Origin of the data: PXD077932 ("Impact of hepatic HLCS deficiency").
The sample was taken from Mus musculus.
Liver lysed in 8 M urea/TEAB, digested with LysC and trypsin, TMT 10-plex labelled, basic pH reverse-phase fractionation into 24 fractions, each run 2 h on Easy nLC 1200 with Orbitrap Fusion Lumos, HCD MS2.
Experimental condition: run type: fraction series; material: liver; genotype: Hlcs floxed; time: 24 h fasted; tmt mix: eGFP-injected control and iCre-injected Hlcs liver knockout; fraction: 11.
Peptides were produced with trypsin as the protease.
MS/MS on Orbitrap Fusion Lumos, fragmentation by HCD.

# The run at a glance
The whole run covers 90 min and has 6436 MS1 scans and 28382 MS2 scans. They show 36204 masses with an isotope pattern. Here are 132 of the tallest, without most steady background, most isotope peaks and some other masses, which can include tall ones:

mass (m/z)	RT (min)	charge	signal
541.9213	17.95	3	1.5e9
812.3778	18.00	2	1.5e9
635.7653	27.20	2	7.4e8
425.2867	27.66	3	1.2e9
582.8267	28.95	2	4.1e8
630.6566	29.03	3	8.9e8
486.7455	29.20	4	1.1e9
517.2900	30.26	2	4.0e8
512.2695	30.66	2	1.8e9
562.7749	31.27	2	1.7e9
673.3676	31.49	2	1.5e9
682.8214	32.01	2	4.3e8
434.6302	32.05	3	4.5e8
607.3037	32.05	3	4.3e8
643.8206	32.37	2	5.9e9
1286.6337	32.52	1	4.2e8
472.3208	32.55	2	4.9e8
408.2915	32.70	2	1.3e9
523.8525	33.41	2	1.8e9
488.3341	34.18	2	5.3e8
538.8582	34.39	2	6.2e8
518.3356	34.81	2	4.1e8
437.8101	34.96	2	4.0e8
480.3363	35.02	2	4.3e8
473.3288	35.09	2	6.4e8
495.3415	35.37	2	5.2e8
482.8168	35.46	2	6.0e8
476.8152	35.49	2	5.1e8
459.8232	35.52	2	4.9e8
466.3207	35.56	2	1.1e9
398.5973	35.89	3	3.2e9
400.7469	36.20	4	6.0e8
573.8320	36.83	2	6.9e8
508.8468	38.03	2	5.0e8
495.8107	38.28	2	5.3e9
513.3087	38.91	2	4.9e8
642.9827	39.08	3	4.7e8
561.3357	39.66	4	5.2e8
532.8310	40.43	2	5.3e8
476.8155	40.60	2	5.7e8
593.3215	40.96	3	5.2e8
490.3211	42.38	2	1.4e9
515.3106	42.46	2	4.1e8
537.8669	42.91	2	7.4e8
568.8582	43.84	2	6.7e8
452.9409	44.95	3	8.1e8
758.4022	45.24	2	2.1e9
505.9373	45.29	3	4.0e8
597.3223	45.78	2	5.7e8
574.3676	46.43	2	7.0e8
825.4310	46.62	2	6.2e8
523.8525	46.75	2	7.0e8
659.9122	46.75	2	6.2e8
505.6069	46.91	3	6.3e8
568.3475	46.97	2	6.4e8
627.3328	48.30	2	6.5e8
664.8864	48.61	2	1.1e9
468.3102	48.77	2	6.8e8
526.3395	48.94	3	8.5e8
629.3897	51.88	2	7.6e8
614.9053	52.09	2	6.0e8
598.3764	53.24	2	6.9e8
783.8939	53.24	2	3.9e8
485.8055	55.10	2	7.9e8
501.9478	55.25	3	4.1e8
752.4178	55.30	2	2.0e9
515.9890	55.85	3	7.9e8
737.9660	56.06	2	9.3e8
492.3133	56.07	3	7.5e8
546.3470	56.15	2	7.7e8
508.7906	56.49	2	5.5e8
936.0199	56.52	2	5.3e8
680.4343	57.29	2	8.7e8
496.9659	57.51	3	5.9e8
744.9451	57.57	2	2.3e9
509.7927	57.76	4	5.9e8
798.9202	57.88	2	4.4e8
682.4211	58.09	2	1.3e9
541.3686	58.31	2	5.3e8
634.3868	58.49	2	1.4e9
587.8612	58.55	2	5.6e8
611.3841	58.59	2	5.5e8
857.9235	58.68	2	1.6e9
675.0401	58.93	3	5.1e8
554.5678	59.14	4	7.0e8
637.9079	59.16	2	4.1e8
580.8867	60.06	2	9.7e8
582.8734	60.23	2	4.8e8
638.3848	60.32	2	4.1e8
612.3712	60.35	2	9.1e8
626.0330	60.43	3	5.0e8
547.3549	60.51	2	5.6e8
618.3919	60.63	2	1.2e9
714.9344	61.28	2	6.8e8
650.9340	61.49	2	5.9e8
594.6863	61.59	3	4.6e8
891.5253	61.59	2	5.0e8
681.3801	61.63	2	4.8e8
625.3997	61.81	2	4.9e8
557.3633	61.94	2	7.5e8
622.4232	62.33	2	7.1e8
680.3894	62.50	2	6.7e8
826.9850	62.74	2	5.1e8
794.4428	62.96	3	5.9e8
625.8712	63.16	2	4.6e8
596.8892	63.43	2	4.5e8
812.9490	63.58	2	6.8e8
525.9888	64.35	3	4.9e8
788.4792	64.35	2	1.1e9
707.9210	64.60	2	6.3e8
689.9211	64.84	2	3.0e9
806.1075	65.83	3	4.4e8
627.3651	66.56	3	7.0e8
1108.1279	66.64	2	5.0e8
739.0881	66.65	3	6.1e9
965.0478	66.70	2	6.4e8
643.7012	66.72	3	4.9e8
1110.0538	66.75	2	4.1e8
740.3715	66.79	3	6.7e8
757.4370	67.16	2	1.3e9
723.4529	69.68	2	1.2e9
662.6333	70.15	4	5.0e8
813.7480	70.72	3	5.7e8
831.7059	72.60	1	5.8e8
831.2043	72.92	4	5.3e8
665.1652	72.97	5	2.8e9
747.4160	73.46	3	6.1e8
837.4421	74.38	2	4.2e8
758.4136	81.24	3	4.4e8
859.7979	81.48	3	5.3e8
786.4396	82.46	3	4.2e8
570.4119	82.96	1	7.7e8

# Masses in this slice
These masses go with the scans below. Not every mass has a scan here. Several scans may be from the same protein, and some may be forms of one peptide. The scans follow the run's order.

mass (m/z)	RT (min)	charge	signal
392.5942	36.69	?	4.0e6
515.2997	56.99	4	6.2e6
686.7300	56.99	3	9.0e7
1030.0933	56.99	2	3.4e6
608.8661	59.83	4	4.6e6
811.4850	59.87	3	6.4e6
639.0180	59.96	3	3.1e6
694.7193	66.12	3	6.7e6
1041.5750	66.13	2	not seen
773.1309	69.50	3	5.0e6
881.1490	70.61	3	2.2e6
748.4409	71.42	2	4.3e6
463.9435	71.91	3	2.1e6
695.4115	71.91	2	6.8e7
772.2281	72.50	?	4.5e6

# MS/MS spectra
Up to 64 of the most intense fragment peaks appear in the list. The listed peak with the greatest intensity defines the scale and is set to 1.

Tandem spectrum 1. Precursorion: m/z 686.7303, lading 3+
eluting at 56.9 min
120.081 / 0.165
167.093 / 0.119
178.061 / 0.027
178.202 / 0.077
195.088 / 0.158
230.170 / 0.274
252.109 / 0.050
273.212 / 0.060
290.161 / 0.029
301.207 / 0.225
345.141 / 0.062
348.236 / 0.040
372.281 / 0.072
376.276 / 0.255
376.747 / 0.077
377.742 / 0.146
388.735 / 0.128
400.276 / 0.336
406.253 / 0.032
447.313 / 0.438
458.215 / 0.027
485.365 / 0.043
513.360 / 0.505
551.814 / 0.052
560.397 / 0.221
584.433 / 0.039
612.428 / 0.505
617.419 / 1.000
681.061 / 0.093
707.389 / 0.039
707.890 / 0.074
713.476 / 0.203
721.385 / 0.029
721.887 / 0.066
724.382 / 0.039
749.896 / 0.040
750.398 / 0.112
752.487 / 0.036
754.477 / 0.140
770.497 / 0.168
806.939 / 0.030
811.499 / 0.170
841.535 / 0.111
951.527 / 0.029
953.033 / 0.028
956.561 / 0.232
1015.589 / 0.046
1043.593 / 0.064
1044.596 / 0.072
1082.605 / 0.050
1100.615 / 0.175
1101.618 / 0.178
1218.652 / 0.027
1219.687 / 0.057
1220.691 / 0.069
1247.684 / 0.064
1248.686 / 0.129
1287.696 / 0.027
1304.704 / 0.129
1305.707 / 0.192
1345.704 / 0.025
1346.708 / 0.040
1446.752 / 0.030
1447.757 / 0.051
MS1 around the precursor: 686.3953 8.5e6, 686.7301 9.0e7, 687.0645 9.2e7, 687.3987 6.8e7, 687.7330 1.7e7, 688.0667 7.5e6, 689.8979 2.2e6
Peaks accounted for:
120.081: immonium F
167.093: internal GH-CO
195.088: internal GH
230.170: cleaved tag
252.109: internal GHG
273.212: a1
301.207: b1
345.141: internal TGAD
372.281: a2
376.276: y1
377.742: y5^2
400.276: b2
406.253: y6^2
447.313: y2
485.365: a3
513.360: b3
551.814: y9^2
560.397: y3
584.433: a4
612.428: b4
617.419: y4
681.061: precursor-NH3^3
713.476: b5
721.385: b13^2
749.896: b14^2
752.487: b6-H2O
754.477: y5
770.497: b6
811.499: y6
841.535: b7
956.561: b8
1015.589: y8
1043.593: b9
1044.596: b9 iso1
1082.605: b10-H2O
1100.615: b10
1101.618: b10 iso1
1219.687: a11
1220.691: a11 iso1
1247.684: b11
1304.704: b12
1305.707: b12 iso1
1345.704: y12
1346.708: y12 iso1
1446.752: y13
1447.757: y13 iso1
Candidates, best first:
1. (tmt)-AVLVTGADSGFGHGLAK(tmt) - secure, 99%
Protein: Estradiol 17-beta-dehydrogenase 2 (Hsd17b2, P51658)

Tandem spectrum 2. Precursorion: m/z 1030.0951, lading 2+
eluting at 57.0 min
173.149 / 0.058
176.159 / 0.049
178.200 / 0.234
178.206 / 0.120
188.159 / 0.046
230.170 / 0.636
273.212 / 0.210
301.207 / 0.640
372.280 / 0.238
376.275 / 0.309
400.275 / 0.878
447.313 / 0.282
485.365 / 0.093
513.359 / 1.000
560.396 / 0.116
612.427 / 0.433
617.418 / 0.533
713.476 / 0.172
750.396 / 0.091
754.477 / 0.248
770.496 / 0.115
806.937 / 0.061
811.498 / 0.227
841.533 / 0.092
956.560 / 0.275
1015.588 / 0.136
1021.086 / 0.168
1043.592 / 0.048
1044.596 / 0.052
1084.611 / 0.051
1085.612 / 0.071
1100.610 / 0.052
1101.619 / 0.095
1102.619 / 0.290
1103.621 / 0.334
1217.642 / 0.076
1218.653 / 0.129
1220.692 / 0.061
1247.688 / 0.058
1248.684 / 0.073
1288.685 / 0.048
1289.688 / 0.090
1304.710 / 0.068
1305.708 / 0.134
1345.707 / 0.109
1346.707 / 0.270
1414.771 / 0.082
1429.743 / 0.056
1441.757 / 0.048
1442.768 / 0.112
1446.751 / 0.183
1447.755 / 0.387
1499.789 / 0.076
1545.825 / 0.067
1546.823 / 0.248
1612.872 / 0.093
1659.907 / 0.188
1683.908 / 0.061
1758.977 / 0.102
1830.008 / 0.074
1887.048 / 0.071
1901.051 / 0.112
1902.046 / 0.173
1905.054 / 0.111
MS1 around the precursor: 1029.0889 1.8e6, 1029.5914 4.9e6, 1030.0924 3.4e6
Peaks accounted for:
230.170: cleaved tag
273.212: a1
301.207: b1
372.280: a2
376.275: y1
400.275: b2
447.313: y2
485.365: a3
513.359: b3
560.396: y3
612.427: b4
617.418: y4
713.476: b5
754.477: y5
770.496: b6
811.498: y6
841.533: b7
956.560: b8
1015.588: y8
1021.086: precursor-NH3^2
1043.592: b9
1044.596: b9 iso1
1084.611: y9-H2O
1085.612: y9-H2O iso1
1100.610: b10
1101.619: b10 iso1
1102.619: y9
1103.621: y9 iso1
1217.642: y10
1218.653: y10 iso1
1247.688: b11
1248.684: b11 iso1
1288.685: y11
1289.688: y11 iso1
1304.710: b12
1305.708: b12 iso1
1345.707: y12
1346.707: y12 iso1
1441.757: b13
1442.768: b13 iso1
1446.751: y13
1447.755: y13 iso1
1545.825: y14
1546.823: y14 iso1
Candidates, best first:
1. (tmt)-AVLVTGADSGFGHGLAK(tmt) selected as M+1 - secure, 99%
Protein: Estradiol 17-beta-dehydrogenase 2 (Hsd17b2, P51658)

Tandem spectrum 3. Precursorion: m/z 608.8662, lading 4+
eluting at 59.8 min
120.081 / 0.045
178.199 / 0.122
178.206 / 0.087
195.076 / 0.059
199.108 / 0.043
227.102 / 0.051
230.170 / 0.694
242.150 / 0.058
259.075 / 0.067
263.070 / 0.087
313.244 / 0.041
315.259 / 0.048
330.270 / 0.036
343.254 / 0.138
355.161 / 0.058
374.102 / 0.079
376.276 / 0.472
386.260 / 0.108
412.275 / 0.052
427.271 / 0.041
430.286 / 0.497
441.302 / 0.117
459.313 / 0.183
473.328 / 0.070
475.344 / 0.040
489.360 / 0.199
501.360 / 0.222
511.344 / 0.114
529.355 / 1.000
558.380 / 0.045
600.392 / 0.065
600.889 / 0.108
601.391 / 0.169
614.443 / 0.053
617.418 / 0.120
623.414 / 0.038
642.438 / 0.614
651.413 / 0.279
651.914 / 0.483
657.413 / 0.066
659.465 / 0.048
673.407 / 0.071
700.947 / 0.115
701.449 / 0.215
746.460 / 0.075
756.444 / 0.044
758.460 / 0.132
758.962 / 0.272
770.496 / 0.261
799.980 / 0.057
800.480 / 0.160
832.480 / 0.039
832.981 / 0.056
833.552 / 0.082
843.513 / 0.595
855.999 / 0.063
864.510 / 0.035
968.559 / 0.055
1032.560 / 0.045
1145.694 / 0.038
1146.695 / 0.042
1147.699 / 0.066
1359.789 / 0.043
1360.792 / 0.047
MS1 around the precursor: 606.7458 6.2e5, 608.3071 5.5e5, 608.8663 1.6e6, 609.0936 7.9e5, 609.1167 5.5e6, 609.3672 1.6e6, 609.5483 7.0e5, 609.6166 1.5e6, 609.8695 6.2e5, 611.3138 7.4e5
Peaks accounted for:
199.108: internal PE-CO
227.102: internal PE
230.170: cleaved tag
242.150: internal LQ
263.070: internal M(ox)D
315.259: a1
343.254: b1
355.161: internal PEQ
376.276: y1
412.275: b2-H2O
430.286: b2
441.302: internal TK(tmt)-H2O
459.313: internal TK(tmt)
489.360: y2
501.360: a3
511.344: b3-H2O
529.355: b3
558.380: internal VTK(tmt)
600.392: y3-NH3
600.889: y6^2
614.443: a4
617.418: y3
642.438: b4
651.413: y7^2
673.407: internal DVTK(tmt)
700.947: y8^2
746.460: y4
758.460: y9^2
770.496: b5
843.513: y5
968.559: b7-CH4SO
1032.560: b7
Candidates, best first:
1. (tmt)-LSVLQM(ox)DVTK(tmt)PEQIK(tmt) - secure, 99%
Protein: Estradiol 17-beta-dehydrogenase 2 (Hsd17b2, P51658)

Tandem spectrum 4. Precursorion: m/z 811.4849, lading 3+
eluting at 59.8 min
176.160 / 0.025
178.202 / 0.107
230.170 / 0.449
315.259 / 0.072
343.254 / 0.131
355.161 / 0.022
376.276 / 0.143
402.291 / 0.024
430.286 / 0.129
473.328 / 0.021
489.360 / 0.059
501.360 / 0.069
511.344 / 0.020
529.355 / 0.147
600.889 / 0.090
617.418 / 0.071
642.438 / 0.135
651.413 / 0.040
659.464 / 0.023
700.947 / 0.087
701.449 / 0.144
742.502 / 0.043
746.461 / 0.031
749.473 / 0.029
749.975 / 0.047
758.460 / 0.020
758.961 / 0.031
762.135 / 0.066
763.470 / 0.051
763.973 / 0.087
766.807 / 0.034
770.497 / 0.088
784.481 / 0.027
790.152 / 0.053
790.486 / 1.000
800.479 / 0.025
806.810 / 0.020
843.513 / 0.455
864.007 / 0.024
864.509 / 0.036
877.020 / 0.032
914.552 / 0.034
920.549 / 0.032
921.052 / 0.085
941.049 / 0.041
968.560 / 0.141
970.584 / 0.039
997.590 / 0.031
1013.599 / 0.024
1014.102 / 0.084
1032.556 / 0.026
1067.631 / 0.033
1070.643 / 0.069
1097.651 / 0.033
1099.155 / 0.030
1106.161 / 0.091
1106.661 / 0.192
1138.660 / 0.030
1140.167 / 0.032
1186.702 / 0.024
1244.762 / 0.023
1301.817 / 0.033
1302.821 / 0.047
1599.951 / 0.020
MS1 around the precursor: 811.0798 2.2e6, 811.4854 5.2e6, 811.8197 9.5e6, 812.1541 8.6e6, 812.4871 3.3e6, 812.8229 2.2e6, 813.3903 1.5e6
The same neutral mass as scan 3, at another charge and at about the same time. Shared peaks include scan 3's y2, y3, y4, y5, y6^2, y7^2, y8^2 and y9^2.
Peaks accounted for:
230.170: cleaved tag
315.259: a1
343.254: b1
355.161: internal PEQ
376.276: y1
402.291: a2
430.286: b2
489.360: y2
501.360: a3
511.344: b3-H2O
529.355: b3
600.889: y6^2
617.418: y3
642.438: b4
651.413: y7^2
700.947: y8^2
701.449: y8^2 iso1
742.502: a5
746.461: y4
758.460: y9^2
758.961: y9^2 iso1
770.497: b5
790.152: precursor-CH4SO^3
843.513: y5
968.560: b7-CH4SO
1032.556: b7
1067.631: b8-CH4SO
1301.817: y7
1302.821: y7 iso1
Candidates, best first:
1. (tmt)-LSVLQM(ox)DVTK(tmt)PEQIK(tmt) - secure, 99%
Protein: Estradiol 17-beta-dehydrogenase 2 (Hsd17b2, P51658)

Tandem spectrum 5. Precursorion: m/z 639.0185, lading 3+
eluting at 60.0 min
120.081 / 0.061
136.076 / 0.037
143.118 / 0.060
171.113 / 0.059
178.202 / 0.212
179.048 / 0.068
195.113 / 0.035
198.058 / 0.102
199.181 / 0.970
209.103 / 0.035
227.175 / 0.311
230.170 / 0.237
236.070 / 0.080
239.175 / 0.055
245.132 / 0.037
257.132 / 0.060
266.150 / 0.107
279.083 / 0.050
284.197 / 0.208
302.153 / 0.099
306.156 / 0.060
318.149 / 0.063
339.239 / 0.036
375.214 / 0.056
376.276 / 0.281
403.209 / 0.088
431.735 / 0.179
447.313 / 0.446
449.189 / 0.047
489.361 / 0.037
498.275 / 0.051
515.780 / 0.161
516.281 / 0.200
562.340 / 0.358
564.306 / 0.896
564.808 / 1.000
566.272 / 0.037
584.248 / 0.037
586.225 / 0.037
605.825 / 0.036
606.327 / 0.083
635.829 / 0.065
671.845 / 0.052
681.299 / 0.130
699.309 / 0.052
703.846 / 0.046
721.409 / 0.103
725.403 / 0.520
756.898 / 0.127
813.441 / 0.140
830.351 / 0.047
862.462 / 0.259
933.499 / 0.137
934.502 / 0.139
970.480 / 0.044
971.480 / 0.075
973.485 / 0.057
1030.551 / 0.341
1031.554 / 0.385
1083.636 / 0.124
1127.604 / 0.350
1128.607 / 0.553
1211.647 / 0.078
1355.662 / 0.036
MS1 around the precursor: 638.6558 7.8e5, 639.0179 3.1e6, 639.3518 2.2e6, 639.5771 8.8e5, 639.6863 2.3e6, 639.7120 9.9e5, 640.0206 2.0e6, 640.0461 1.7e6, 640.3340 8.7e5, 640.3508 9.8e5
Peaks accounted for:
136.076: immonium Y
143.118: internal LG-CO
171.113: internal LG
195.113: internal PP
199.181: a2
209.103: internal AH
227.175: b2
230.170: cleaved tag
266.150: internal PPA
279.083: internal M(ox)M
284.197: internal ILG
306.156: internal PAH
318.149: internal GLM(ox)
376.276: y1
403.209: internal PPAH
431.735: y5^2
447.313: y2
449.189: internal GLM(ox)M
515.780: y7^2
516.281: y7^2 iso1
562.340: y3
564.306: y8^2
564.808: y8^2 iso1
566.272: internal PPAHY
584.248: internal PAHYD
681.299: internal PPAHYD
725.403: y4
862.462: y5
933.499: y6
934.502: y6 iso1
1030.551: y7
1031.554: y7 iso1
1127.604: y8
Candidates, best first:
1. LILGLM(ox)MPPAHYDAK(tmt) - uncertain, 60%
2. LILGLMM(ox)PPAHYDAK(tmt) - outside chance, 35%
Localization is not certain.
Protein: Annexin A6 (Anxa6, P14824)

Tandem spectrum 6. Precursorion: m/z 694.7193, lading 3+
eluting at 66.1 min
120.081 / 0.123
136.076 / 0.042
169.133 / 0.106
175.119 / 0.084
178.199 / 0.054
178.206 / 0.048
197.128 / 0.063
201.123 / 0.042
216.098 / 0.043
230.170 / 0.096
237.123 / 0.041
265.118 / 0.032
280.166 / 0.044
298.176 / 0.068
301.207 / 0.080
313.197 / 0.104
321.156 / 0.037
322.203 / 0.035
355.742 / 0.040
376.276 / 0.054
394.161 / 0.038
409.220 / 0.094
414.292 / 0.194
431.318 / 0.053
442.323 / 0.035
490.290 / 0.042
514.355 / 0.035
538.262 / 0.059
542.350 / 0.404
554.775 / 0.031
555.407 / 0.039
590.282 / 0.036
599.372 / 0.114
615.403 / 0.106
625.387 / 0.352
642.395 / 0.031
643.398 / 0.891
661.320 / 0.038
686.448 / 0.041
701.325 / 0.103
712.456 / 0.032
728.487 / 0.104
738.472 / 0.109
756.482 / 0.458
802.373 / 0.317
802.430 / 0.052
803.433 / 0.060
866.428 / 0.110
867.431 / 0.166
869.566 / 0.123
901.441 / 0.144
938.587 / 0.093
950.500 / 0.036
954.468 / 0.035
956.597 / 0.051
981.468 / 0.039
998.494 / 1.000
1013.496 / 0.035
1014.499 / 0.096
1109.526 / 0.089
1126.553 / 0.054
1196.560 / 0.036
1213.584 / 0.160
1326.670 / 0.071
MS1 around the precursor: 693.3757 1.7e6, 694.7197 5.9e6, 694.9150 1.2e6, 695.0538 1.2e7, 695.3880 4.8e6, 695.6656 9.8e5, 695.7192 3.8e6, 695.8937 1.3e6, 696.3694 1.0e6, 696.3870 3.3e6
Peaks accounted for:
136.076: immonium Y
169.133: internal PV-CO
175.119: y1
197.128: internal PV
201.123: internal LS
216.098: internal SQ
230.170: cleaved tag
237.123: internal TY-CO
265.118: internal TY
280.166: internal PVT-H2O
298.176: internal PVT
301.207: b1
321.156: y2-NH3
394.161: internal TYE
409.220: y3
414.292: b2
514.355: a3
538.262: y4
542.350: b3
554.775: y9-H2O^2
590.282: internal PVTYE
615.403: a4
625.387: b4-H2O
643.398: b4
661.320: internal PVTYEA
701.325: y5
728.487: a5
738.472: b5-H2O
756.482: b5
802.373: y6
869.566: b6
901.441: y7
938.587: b7-H2O
956.597: b7
981.468: y8-NH3
998.494: y8
1109.526: y9-NH3
1126.553: y9
1196.560: y10-NH3
1213.584: y10
1326.670: y11
Candidates, best first:
1. (tmt)-ALQTILSQPVTYEAYR - secure, 99%
Protein: Bcl-2-like protein 13 (Bcl2l13, P59017)

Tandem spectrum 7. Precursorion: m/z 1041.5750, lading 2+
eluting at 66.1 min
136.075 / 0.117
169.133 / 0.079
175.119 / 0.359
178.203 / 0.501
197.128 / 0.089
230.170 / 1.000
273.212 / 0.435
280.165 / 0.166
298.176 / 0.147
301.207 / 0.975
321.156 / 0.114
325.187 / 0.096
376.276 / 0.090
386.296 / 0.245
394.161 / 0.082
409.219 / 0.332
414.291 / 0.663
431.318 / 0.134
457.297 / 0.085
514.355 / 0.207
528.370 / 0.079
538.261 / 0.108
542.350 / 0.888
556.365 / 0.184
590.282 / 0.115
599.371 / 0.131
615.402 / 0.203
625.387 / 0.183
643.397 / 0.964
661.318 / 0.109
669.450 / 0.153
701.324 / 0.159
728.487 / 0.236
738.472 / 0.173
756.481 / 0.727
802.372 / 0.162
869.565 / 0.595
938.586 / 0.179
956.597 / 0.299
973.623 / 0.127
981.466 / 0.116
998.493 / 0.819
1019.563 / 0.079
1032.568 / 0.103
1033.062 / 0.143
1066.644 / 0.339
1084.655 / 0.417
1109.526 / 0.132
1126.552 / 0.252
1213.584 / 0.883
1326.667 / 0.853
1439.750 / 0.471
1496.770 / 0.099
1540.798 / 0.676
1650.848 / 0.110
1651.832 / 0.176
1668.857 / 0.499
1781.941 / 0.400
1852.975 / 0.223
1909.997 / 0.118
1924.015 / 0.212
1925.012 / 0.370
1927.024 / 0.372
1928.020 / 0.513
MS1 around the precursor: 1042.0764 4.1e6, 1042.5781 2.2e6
Same neutral mass as scan 6, in a different charge state and at about the same time. Recurring here: scan 6's y3, y4, y5, y6, y8, y9, y10 and y11.
Peaks accounted for:
136.075: immonium Y
169.133: internal PV-CO
175.119: y1
197.128: internal PV
230.170: cleaved tag
273.212: a1
280.165: internal PVT-H2O
298.176: internal PVT
301.207: b1
321.156: y2-NH3
325.187: internal QPV
386.296: a2
394.161: internal TYE
409.219: y3
414.291: b2
514.355: a3
538.261: y4
542.350: b3
590.282: internal PVTYE
615.402: a4
625.387: b4-H2O
643.397: b4
661.318: internal PVTYEA
701.324: y5
728.487: a5
738.472: b5-H2O
756.481: b5
802.372: y6
869.565: b6
938.586: b7-H2O
956.597: b7
981.466: y8-NH3
998.493: y8
1032.568: precursor-H2O^2
1033.062: precursor-NH3^2
1066.644: b8-H2O
1084.655: b8
1109.526: y9-NH3
1126.552: y9
1213.584: y10
1326.667: y11
1439.750: y12
1540.798: y13
1650.848: y14-H2O
1651.832: y14-NH3
1668.857: y14
1781.941: y15
Candidates, best first:
1. (tmt)-ALQTILSQPVTYEAYR - secure, 99%
Protein: Bcl-2-like protein 13 (Bcl2l13, P59017)

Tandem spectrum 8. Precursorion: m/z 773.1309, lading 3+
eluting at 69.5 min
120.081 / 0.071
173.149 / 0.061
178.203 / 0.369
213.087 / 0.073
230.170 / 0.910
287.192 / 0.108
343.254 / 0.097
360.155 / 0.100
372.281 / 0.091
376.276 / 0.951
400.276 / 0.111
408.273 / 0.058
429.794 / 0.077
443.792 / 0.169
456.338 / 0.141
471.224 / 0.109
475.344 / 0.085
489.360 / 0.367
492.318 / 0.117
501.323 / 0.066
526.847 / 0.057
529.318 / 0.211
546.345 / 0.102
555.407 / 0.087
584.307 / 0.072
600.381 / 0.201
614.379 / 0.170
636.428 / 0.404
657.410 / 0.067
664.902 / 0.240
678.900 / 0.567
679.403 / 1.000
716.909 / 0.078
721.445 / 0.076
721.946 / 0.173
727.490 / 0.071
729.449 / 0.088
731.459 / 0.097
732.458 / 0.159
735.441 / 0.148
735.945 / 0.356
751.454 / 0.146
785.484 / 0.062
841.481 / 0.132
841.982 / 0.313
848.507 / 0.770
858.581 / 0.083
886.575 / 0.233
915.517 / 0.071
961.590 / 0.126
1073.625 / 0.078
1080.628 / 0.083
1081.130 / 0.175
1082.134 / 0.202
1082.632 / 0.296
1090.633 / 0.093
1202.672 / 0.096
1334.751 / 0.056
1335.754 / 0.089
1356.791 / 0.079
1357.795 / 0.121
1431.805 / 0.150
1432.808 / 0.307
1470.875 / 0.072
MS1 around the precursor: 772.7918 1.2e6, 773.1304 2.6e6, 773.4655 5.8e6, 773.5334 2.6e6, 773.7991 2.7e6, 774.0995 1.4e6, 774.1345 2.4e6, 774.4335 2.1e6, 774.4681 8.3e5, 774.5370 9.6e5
Peaks accounted for:
120.081: immonium F
213.087: internal PD
230.170: cleaved tag
287.192: b1
360.155: internal PDF
372.281: a2
376.276: y1
400.276: b2
443.792: b4^2
471.224: internal PPFE
489.360: y2
492.318: b5^2
501.323: a3
529.318: b3
584.307: internal PPFEL
614.379: b7^2
636.428: y3
678.900: b8^2
735.441: b9^2
751.454: y4
841.481: b11^2
848.507: y5
858.581: a4
886.575: b4
961.590: y6
1090.633: y7
1334.751: y9
1335.754: y9 iso1
1356.791: b8
1357.795: b8 iso1
1431.805: y10
Candidates, best first:
1. (tmt)-GIEK(tmt)PPFELPDFIK(tmt) - secure, 99%
Protein: Splicing factor 3B subunit 2 (Sf3b2, Q3UJB0)

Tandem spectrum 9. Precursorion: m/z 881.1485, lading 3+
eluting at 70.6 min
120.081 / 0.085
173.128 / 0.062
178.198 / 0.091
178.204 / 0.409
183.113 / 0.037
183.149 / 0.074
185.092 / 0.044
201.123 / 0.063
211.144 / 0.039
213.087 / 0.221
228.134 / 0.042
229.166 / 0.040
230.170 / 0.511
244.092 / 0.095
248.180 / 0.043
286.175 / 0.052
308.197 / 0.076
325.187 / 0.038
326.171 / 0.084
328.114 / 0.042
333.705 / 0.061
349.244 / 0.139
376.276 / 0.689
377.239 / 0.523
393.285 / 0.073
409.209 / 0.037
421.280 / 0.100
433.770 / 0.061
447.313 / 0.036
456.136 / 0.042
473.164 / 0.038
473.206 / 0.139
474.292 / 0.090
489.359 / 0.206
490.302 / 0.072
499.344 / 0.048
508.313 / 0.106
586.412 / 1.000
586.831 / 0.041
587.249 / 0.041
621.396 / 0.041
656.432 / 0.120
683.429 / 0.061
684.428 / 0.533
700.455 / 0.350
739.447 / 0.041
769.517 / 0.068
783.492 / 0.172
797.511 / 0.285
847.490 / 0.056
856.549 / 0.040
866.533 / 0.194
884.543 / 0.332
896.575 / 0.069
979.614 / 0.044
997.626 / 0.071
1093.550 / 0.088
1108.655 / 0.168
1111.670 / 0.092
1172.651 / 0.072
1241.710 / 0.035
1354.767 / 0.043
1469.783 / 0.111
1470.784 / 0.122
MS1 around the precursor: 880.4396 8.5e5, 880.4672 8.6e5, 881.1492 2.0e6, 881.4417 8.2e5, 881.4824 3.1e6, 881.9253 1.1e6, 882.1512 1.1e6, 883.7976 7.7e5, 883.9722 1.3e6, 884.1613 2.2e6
Peaks accounted for:
120.081: immonium F
173.128: internal IS-CO
183.113: internal IS-H2O
183.149: internal PL-CO
185.092: internal DP-CO
201.123: internal IS
211.144: internal PL
213.087: internal DP
228.134: internal IN
230.170: cleaved tag
244.092: internal NE
308.197: internal PPL
325.187: internal NPI
326.171: internal PDL
328.114: internal DPD
349.244: a1
376.276: y1
377.239: b1
421.280: internal PPLI
473.164: internal NEND
473.206: internal PDLM(ox)
474.292: b2
489.359: y2
508.313: internal PPLIS
586.412: y3
586.831: y8^2
587.249: internal PDLM(ox)N
621.396: internal PPLISI
656.432: a4
683.429: y4-NH3
684.428: b4
700.455: y4
769.517: a5
783.492: y5-CH4SO
797.511: b5
847.490: y5
856.549: a6
866.533: b6-H2O
884.543: b6
896.575: y6-CH4SO
979.614: b7-H2O
997.626: b7
1108.655: y8-CH4SO
1111.670: b8
1172.651: y8
1354.767: b10
1469.783: b11
1470.784: b11 iso1
Candidates, best first:
1. (tmt)-FPPLISINENDPDLM(ox)NPIK(tmt) - secure, 99%
Protein: NADH-ubiquinone oxidoreductase chain 5 (Mtnd5, P03921)

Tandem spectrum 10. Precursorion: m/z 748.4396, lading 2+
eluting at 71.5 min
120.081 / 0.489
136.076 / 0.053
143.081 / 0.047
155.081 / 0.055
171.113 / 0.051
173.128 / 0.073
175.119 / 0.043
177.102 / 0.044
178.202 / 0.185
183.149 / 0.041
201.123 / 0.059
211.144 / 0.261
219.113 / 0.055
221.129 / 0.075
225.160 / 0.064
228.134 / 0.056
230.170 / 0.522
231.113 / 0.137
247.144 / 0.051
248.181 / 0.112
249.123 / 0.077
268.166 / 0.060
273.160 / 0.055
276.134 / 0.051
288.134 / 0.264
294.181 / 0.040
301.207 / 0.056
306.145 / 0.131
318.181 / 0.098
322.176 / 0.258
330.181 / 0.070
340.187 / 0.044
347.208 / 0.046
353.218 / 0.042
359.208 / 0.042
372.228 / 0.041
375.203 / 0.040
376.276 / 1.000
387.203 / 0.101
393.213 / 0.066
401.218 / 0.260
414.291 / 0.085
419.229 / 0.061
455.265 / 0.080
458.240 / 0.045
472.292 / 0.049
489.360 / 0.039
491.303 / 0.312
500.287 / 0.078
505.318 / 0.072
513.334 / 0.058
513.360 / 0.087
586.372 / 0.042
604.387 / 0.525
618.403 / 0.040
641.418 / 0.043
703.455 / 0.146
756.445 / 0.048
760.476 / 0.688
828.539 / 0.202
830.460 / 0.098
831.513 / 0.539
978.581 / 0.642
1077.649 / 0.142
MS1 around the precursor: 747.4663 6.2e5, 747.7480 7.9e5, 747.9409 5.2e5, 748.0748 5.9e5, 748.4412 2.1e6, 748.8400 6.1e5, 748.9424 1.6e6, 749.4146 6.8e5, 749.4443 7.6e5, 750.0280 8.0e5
Peaks accounted for:
120.081: immonium F
171.113: b2
173.128: internal TV-CO
201.123: internal TV
219.113: internal FA
221.129: internal FT-CO
228.134: internal AGV
230.170: cleaved tag
231.113: internal FT-H2O
247.144: internal VF
249.123: internal FT
276.134: internal FAG
288.134: internal GFT-H2O
306.145: internal GFT
318.181: b3
375.203: internal VFAG
376.276: y1
401.218: b4-H2O
419.229: b4
491.303: y2
500.287: b5-H2O
586.372: y3-H2O
604.387: y3
703.455: y4
760.476: y5
831.513: y6
978.581: y7
1077.649: y8
Candidates, best first:
1. LGFTVFAGVLDK(tmt) - secure, 99%
Protein: Estradiol 17-beta-dehydrogenase 2 (Hsd17b2, P51658)

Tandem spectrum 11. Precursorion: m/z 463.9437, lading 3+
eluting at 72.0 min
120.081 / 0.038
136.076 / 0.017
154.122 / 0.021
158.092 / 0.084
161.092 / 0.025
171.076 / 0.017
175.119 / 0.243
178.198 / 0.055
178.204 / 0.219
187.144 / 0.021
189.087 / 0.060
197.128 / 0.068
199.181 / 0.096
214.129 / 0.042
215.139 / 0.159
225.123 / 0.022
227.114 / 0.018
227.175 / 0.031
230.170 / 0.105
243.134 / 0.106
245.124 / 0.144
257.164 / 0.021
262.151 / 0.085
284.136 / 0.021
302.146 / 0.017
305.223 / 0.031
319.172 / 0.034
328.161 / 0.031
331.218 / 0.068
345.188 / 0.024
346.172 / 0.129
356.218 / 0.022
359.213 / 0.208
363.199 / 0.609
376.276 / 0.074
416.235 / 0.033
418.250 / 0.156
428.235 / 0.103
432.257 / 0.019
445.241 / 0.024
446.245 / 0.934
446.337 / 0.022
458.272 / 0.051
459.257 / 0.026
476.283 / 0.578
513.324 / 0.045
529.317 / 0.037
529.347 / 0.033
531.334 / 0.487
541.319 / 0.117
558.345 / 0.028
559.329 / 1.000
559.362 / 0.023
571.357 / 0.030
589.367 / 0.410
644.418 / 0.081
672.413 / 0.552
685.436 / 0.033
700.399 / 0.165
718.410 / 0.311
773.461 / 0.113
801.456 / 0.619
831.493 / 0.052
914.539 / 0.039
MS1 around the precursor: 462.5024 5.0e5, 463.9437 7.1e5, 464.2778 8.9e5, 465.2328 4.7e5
Peaks accounted for:
158.092: y1-NH3
161.092: internal TS-CO
171.076: internal TS-H2O
175.119: y1
187.144: internal IT-CO
189.087: internal TS
197.128: internal IT-H2O
199.181: internal IL-CO
215.139: internal IT
225.123: internal LE-H2O
227.175: internal IL
230.170: cleaved tag
243.134: internal LE
245.124: y2-NH3
262.151: y2
331.218: a1
345.188: y3-H2O
346.172: y3-NH3
356.218: internal ILE
359.213: b1
363.199: y3
418.250: a2
428.235: b2-H2O
446.245: b2
458.272: precursor-NH3^3
459.257: y4-NH3
476.283: y4
531.334: a3
541.319: b3-H2O
559.329: b3
571.357: y5-H2O
589.367: y5
644.418: a4
672.413: b4
700.399: y6-H2O
718.410: y6
773.461: a5
801.456: b5
831.493: y7
914.539: b6
Candidates, best first:
1. (tmt)-ESILELITSR - secure, 99%
Protein: Annexin A6 (Anxa6, P14824)

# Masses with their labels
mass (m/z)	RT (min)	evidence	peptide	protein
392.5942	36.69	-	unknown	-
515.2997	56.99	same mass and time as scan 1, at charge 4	(tmt)-AVLVTGADSGFGHGLAK(tmt)	Hsd17b2
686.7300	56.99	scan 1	(tmt)-AVLVTGADSGFGHGLAK(tmt)	Hsd17b2
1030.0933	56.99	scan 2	(tmt)-AVLVTGADSGFGHGLAK(tmt) selected as M+1	Hsd17b2
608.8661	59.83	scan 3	(tmt)-LSVLQM(ox)DVTK(tmt)PEQIK(tmt)	Hsd17b2
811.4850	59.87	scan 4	(tmt)-LSVLQM(ox)DVTK(tmt)PEQIK(tmt)	Hsd17b2
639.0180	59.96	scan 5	LILGLM(ox)MPPAHYDAK(tmt) (site uncertain)	Anxa6
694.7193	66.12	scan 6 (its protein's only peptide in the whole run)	(tmt)-ALQTILSQPVTYEAYR	Bcl2l13 (rests on one peptide)
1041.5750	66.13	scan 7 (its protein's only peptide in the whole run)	(tmt)-ALQTILSQPVTYEAYR	Bcl2l13 (rests on one peptide)
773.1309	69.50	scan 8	(tmt)-GIEK(tmt)PPFELPDFIK(tmt)	Sf3b2
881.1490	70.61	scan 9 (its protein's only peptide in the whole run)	(tmt)-FPPLISINENDPDLM(ox)NPIK(tmt)	Mtnd5 (rests on one peptide)
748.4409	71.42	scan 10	LGFTVFAGVLDK(tmt)	Hsd17b2
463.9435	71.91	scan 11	(tmt)-ESILELITSR	Anxa6
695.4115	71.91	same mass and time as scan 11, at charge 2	(tmt)-ESILELITSR	Anxa6
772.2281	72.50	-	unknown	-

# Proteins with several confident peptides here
- Scans 1, 2, 3, 4 and 10: 3 peptides of Estradiol 17-beta-dehydrogenase 2 (Hsd17b2, P51658). These scans cover residues 85-101, 106-117 and 133-147 of its 381 residues.
- Scans 5 and 11: 2 peptides of Annexin A6 (Anxa6, P14824). These scans cover residues 41-50 and 428-442 of its 673 residues.